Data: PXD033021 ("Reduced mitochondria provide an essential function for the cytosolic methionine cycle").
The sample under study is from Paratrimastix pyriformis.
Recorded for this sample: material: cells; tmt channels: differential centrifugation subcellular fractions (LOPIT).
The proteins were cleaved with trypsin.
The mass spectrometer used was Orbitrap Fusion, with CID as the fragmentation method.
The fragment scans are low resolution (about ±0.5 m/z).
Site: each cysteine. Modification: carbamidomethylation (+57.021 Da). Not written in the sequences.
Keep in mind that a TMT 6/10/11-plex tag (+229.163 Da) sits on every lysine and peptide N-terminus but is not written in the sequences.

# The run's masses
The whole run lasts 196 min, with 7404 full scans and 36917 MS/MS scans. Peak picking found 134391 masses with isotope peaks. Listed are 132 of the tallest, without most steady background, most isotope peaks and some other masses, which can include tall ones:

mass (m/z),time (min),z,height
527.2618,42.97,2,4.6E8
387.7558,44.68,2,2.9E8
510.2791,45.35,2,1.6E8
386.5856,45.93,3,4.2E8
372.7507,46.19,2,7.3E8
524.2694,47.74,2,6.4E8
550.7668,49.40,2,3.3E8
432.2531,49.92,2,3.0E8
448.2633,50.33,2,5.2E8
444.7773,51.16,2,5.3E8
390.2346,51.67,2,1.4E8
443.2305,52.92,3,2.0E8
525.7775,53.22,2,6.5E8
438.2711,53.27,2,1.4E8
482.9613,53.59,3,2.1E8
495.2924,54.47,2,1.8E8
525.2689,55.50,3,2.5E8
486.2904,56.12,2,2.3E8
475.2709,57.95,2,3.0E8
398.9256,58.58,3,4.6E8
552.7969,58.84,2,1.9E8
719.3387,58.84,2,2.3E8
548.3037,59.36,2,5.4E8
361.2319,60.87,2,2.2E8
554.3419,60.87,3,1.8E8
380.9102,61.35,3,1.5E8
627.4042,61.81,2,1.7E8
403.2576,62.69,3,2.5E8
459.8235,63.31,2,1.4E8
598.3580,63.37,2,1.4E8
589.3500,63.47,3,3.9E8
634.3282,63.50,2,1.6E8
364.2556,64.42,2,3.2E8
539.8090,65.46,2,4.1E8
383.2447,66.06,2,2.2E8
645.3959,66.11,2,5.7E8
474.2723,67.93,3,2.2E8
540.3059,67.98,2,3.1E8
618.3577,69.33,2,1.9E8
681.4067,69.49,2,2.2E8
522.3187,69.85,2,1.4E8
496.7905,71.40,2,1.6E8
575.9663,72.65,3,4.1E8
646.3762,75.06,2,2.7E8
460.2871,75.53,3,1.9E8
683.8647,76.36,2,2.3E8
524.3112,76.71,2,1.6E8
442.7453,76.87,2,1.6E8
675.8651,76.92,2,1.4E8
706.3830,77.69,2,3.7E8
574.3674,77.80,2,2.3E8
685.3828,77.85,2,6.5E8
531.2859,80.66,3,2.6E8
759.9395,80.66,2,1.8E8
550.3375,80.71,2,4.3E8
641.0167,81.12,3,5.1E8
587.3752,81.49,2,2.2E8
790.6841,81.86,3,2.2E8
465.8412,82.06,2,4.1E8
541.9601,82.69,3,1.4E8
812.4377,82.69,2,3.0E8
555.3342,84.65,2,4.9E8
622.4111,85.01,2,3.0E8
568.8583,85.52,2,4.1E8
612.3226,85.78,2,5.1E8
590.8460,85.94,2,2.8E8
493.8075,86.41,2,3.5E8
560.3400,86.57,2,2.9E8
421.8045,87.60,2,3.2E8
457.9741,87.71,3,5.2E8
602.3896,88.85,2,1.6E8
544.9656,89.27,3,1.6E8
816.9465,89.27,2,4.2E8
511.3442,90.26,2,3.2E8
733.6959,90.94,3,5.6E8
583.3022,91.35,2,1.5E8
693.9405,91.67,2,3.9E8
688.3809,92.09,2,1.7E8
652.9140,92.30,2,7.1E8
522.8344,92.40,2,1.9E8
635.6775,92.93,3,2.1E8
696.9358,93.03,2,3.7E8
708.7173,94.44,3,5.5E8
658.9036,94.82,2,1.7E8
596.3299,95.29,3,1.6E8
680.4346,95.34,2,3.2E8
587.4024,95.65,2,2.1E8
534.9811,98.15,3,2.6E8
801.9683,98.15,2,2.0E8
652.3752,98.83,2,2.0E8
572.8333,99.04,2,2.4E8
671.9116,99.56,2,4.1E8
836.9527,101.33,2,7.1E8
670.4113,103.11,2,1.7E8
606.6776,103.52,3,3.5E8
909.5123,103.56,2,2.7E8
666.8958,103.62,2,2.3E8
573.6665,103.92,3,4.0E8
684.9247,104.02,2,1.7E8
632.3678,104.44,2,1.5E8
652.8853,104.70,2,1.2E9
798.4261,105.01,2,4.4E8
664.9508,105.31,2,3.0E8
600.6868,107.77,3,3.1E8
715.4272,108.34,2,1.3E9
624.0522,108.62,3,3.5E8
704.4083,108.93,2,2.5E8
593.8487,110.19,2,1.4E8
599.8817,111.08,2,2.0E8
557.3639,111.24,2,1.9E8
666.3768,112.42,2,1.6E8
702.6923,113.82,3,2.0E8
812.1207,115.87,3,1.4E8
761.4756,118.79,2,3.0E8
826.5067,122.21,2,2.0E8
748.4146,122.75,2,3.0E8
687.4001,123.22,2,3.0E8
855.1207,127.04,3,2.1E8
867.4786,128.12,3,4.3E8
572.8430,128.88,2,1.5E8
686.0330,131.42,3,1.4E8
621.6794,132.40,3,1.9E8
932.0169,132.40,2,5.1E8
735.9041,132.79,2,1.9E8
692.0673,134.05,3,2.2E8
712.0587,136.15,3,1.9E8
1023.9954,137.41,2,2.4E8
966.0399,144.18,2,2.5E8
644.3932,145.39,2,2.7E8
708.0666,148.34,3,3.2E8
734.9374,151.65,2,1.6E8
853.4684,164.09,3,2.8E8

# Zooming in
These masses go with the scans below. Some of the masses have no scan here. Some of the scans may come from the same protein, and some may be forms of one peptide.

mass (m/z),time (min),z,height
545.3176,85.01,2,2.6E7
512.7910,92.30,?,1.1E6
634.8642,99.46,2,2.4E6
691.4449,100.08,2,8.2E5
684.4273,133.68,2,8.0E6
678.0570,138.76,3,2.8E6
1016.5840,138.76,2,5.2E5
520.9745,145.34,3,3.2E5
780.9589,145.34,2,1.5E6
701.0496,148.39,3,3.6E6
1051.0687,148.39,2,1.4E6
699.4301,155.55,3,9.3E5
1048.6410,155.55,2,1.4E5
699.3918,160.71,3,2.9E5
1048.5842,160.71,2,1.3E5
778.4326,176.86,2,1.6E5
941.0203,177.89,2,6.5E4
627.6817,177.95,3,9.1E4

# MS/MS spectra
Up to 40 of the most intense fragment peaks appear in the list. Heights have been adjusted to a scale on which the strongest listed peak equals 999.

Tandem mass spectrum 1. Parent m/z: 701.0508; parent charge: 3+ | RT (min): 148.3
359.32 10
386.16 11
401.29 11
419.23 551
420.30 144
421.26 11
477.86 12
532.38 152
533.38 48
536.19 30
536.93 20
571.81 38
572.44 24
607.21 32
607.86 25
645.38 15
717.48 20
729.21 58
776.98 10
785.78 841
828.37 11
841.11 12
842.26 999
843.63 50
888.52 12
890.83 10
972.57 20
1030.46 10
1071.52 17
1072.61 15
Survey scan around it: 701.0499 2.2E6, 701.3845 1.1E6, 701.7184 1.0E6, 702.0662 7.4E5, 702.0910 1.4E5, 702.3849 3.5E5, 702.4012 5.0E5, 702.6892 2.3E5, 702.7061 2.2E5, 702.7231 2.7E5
Fragment annotation:
ion	m/z
y3	419.23
y3 isotope	420.30
y4	532.38
y4 isotope	533.38
b8^2+	536.19
b9^2+	571.81
b10^2+	607.21
b13^2+	785.78
b14^2+	842.26
b7	972.57
b8	1071.52
Best candidate: PLDQASMVAADQLIPFR
Estimated probability: 90%
Protein: Coatomer subunit beta (PAPYR_2611, A0ABQ8US33)

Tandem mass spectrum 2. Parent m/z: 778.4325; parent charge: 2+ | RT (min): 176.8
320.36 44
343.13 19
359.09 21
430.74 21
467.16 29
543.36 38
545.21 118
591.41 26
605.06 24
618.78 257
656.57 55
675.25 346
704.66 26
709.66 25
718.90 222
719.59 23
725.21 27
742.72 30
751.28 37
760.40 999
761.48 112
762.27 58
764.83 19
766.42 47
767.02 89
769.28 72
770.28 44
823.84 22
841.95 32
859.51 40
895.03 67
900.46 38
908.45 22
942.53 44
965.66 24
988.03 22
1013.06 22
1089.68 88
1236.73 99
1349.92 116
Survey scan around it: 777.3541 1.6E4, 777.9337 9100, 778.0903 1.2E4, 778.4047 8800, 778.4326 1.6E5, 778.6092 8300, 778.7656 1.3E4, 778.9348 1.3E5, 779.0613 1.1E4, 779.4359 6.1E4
Fragment annotation:
ion	m/z
y3	320.36
y4	467.16
b3	543.36
b4	656.57
a5	742.72
y8	900.46
b7	942.53
b8	1089.68
b9	1236.73
b10	1349.92
Best candidate: SLLLNGDFFLST
Estimated probability: 99%
Protein: Coatomer subunit beta (PAPYR_2611, A0ABQ8US33)

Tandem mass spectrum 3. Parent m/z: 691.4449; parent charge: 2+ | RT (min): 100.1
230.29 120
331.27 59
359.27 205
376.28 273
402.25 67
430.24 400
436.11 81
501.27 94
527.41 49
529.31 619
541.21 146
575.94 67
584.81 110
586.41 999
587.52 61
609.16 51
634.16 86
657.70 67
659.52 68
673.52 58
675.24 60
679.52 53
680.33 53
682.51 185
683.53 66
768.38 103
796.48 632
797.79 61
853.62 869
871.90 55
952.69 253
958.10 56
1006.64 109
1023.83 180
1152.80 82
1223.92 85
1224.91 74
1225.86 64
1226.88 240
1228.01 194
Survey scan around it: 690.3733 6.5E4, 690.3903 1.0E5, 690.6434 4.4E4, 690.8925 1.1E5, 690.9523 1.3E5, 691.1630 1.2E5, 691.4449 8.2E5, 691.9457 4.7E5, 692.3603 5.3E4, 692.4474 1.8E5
Fragment annotation:
ion	m/z
a1	331.27
b1	359.27
y1	376.28
a2	402.25
b2	430.24
a3	501.27
b3	529.31
y3	586.41
y3 isotope	587.52
y5 or b6	796.48
y6	853.62
y7	952.69
b8	1006.64
y8	1023.83
Best candidate: EAVGPLPLK
Estimated probability: 99%
Protein: Coatomer subunit beta (PAPYR_2611, A0ABQ8US33)

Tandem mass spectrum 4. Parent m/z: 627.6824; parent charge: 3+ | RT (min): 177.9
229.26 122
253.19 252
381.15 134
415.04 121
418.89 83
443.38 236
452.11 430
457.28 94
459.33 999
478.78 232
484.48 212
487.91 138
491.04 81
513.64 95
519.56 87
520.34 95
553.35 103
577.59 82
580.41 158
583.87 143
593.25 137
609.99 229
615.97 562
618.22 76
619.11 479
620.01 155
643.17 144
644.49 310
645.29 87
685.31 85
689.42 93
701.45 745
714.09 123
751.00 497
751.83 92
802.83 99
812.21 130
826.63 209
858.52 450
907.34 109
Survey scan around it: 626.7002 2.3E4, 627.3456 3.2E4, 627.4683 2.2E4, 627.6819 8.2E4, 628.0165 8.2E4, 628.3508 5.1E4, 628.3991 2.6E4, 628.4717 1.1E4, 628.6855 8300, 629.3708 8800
Fragment annotation:
ion	m/z
y2	253.19
y3	381.15
b7-H2O^2+	478.78
b7^2+	487.91
b9^2+	580.41
y5	593.25
b4	689.42
b11^2+	701.45
b12^2+	751.00
b14^2+	858.52
y8	907.34
Best candidate: ALQFLTANAEIVQSF
Estimated probability: 90%
Protein: Coatomer subunit beta (PAPYR_2611, A0ABQ8US33)

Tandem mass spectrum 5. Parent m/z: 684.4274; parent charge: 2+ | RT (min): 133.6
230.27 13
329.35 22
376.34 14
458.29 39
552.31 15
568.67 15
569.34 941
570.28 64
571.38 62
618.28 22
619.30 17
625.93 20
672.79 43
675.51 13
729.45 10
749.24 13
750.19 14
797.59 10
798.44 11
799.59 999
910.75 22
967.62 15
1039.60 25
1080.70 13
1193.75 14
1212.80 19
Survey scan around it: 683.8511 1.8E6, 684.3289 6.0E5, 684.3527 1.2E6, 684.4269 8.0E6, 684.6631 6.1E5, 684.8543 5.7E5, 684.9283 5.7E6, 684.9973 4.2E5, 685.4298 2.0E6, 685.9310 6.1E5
Fragment annotation:
ion	m/z
b1	329.35
b2	458.29
y5	569.34
y5 isotope	570.28
b5	799.59
y8	910.75
b7	967.62
y9	1039.60
b8	1080.70
b9	1193.75
Best candidate: VELLDPALLR
Estimated probability: 99%
Protein: 26S proteasome regulatory subunit 6A (PAPYR_2839, A0ABQ8USB8)

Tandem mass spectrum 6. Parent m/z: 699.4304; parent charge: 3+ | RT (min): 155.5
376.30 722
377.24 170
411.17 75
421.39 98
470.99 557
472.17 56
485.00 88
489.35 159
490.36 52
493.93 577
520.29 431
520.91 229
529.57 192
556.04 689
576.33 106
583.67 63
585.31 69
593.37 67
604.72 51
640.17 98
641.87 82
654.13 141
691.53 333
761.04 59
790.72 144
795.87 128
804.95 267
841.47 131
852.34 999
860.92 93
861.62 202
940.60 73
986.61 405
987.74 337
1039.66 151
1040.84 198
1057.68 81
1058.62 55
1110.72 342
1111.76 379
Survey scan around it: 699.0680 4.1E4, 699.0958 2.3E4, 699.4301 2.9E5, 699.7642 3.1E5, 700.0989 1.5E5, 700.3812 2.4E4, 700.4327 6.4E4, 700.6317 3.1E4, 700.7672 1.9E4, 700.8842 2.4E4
Fragment annotation:
ion	m/z
y1	376.30
y1 isotope	377.24
b5^2+	421.39
b6^2+	470.99
y7-H2O^2+	485.00
y2	489.35
y2 isotope	490.36
y7^2+	493.93
b7^2+	520.29
y8^2+	529.57
b8^2+	556.04
y3	576.33
b3	585.31
b9^2+	604.72
b10^2+	654.13
y4	691.53
b12^2+	761.04
b5	841.47
b6	940.60
y7	986.61
b7	1039.66
y8	1057.68
y8 isotope	1058.62
b8	1110.72
Best candidate: EILQQVVAPVVDSLK
Estimated probability: 99%
Protein: Coatomer subunit beta (PAPYR_2611, A0ABQ8US33)

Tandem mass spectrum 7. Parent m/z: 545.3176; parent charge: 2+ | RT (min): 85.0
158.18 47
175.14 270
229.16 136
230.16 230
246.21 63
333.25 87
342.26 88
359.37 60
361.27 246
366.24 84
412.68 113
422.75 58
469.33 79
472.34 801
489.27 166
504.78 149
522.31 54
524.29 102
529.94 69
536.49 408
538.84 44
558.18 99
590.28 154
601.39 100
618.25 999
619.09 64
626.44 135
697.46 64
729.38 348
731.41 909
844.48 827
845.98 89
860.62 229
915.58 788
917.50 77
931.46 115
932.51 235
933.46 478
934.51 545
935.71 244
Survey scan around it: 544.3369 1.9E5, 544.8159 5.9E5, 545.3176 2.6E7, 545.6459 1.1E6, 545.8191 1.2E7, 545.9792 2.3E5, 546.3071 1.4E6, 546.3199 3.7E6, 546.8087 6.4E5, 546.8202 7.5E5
Fragment annotation:
ion	m/z
y1-NH3	158.18
y1	175.14
y2-NH3	229.16
y2	246.21
y3-NH3	342.26
y6^2+	366.24
y4	472.34
parent-H2O^2+	536.49
a3	590.28
b3	618.25
b3 isotope	619.09
y6	731.41
b5	844.48
b6	915.58
Best candidate: EVCLIAR
Estimated probability: 70%
Other possibilities: another sequence or form - 30%
Protein: polynucleotide adenylyltransferase (PAPYR_7757, A0ABQ8UFN2), if the peptide is right

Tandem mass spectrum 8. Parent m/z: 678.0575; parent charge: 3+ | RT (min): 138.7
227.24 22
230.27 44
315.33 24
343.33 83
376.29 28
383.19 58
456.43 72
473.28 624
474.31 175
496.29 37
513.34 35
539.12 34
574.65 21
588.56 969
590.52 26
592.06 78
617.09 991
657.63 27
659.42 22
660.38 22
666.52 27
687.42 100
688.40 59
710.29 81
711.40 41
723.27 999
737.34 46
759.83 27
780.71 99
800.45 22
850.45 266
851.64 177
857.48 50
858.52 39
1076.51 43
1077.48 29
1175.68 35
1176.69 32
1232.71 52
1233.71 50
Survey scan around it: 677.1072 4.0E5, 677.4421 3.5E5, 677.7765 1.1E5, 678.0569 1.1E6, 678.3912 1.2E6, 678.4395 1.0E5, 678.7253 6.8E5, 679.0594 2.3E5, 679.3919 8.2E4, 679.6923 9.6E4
Fragment annotation:
ion	m/z
y1	376.29
y2	473.28
y2 isotope	474.31
b8^2+	588.56
y9^2+	592.06
b9^2+	617.09
y4	687.42
b11^2+	723.27
b4	737.34
b12^2+	780.71
y5	800.45
b5	850.45
b5 isotope	851.64
y6	857.48
b7	1076.51
b7 isotope	1077.48
b8	1175.68
b8 isotope	1176.69
b9	1232.71
b9 isotope	1233.71
Best candidate: QTMFLPEVGLVDPK
Estimated probability: 99%
Protein: 26S proteasome regulatory subunit 6A (PAPYR_2839, A0ABQ8USB8)

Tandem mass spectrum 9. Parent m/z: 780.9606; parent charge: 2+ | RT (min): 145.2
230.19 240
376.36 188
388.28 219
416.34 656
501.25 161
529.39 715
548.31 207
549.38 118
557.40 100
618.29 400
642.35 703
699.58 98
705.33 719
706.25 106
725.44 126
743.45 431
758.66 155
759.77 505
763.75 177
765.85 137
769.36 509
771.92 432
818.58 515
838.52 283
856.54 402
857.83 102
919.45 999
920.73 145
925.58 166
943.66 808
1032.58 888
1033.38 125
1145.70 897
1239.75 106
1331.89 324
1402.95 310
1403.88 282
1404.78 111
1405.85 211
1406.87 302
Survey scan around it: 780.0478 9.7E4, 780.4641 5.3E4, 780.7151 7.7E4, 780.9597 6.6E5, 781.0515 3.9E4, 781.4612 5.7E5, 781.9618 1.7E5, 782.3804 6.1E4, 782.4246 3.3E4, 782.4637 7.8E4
Fragment annotation:
ion	m/z
a1	388.28
b1	416.34
a2	501.25
b2	529.39
y5	618.29
b3	642.35
y6	705.33
y6 isotope	706.25
b4-H2O	725.44
b4	743.45
parent-H2O^2+	771.92
y7	818.58
b5-H2O	838.52
b5	856.54
y8	919.45
b6-H2O	925.58
b6	943.66
y9	1032.58
y9 isotope	1033.38
y10	1145.70
b9	1239.75
Best candidate: WLLTLSPAQFR
Estimated probability: 99%
Protein: Glycogen debranching enzyme (PAPYR_5993, A0ABQ8UKS1)

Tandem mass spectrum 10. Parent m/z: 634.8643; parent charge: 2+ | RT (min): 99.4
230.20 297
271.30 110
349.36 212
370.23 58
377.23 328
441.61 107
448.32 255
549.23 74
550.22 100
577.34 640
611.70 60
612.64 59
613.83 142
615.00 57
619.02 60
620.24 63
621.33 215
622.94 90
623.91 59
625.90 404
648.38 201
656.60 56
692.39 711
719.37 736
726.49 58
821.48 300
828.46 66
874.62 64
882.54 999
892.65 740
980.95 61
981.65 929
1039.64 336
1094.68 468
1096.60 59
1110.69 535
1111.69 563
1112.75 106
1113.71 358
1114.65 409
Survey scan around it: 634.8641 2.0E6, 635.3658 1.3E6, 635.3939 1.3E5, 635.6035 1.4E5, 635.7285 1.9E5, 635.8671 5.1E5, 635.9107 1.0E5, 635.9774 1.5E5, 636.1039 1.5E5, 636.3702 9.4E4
Fragment annotation:
ion	m/z
y2-NH3	271.30
a1	349.36
y3-NH3	370.23
b1	377.23
b2	448.32
a3	549.23
y4	550.22
b3	577.34
y5	621.33
parent-H2O^2+	625.90
b4	648.38
y6	692.39
b5	719.37
y7	821.48
y8-H2O	874.62
b6	882.54
y8	892.65
b7	981.65
b8	1094.68
Best candidate: FAEAAYVIR
Estimated probability: 99%
Protein: Glycogen debranching enzyme (PAPYR_5993, A0ABQ8UKS1)

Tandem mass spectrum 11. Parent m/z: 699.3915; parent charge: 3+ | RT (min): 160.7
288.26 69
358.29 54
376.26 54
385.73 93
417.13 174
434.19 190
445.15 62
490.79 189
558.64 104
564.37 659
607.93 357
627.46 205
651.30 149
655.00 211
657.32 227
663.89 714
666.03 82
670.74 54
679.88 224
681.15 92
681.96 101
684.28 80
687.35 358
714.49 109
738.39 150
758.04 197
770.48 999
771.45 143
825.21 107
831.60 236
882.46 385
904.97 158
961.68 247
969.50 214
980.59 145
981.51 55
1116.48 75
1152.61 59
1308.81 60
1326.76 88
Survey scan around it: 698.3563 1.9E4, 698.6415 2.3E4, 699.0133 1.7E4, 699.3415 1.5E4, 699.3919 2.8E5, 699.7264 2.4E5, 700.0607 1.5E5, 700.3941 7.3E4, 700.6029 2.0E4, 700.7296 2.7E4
Fragment annotation:
ion	m/z
y2	288.26
b5^2+	385.73
y3	417.13
b7^2+	490.79
y10^2+	558.64
y4 or b8^2+	564.37
b9^2+	607.93
b10-H2O^2+	627.46
y5	651.30
y12-H2O^2+	655.00
b4	657.32
y12^2+	663.89
b11-H2O^2+	670.74
b11^2+	679.88
b12-H2O^2+	714.49
y6	738.39
b13-H2O^2+	758.04
b5	770.48
b5 isotope	771.45
y7 or y15-H2O^2+	825.21
b14-H2O^2+	831.60
y8	882.46
b15^2+	904.97
b16^2+	961.68
y9	969.50
b7	980.59
b7 isotope	981.51
y10	1116.48
y12-H2O	1308.81
y12	1326.76
Best candidate: SLNLLPIFSGSSSFEIR
Estimated probability: 99%
Protein: Coatomer subunit beta (PAPYR_2611, A0ABQ8US33)

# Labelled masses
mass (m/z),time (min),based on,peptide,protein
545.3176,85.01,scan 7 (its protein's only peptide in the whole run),EVCLIAR (uncertain),"polynucleotide adenylyltransferase (A0ABQ8UFN2), if the peptide is right (rests on one peptide)"
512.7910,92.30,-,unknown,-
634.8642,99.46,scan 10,FAEAAYVIR,Glycogen debranching enzyme (A0ABQ8UKS1)
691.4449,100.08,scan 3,EAVGPLPLK,Coatomer subunit beta (A0ABQ8US33)
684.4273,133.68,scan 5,VELLDPALLR,26S proteasome regulatory subunit 6A (A0ABQ8USB8)
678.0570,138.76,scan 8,QTMFLPEVGLVDPK,26S proteasome regulatory subunit 6A (A0ABQ8USB8)
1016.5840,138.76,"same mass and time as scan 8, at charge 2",QTMFLPEVGLVDPK,26S proteasome regulatory subunit 6A (A0ABQ8USB8)
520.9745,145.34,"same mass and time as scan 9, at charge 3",WLLTLSPAQFR,Glycogen debranching enzyme (A0ABQ8UKS1)
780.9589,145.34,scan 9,WLLTLSPAQFR,Glycogen debranching enzyme (A0ABQ8UKS1)
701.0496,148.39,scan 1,PLDQASMVAADQLIPFR,Coatomer subunit beta (A0ABQ8US33)
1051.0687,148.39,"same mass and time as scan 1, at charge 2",PLDQASMVAADQLIPFR,Coatomer subunit beta (A0ABQ8US33)
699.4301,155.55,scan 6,EILQQVVAPVVDSLK,Coatomer subunit beta (A0ABQ8US33)
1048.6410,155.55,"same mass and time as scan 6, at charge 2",EILQQVVAPVVDSLK,Coatomer subunit beta (A0ABQ8US33)
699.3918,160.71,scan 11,SLNLLPIFSGSSSFEIR,Coatomer subunit beta (A0ABQ8US33)
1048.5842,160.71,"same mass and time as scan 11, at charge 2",SLNLLPIFSGSSSFEIR,Coatomer subunit beta (A0ABQ8US33)
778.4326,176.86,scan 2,SLLLNGDFFLST,Coatomer subunit beta (A0ABQ8US33)
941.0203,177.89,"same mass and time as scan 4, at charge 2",ALQFLTANAEIVQSF,Coatomer subunit beta (A0ABQ8US33)
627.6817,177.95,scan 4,ALQFLTANAEIVQSF,Coatomer subunit beta (A0ABQ8US33)

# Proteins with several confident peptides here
- Scans 1, 2, 3, 4, 6 and 11: 6 peptides of Coatomer subunit beta (PAPYR_2611, A0ABQ8US33). These scans cover residues 116-130, 190-204, 305-321, 496-504, 558-569 and 700-716 of its 1014 residues.
- Scans 5 and 8: 2 peptides of 26S proteasome regulatory subunit 6A (PAPYR_2839, A0ABQ8USB8). These scans cover residues 112-125 and 306-315 of its 410 residues.
- Scans 9 and 10: 2 peptides of Glycogen debranching enzyme (PAPYR_5993, A0ABQ8UKS1). These scans cover residues 67-75 and 267-277 of its 583 residues.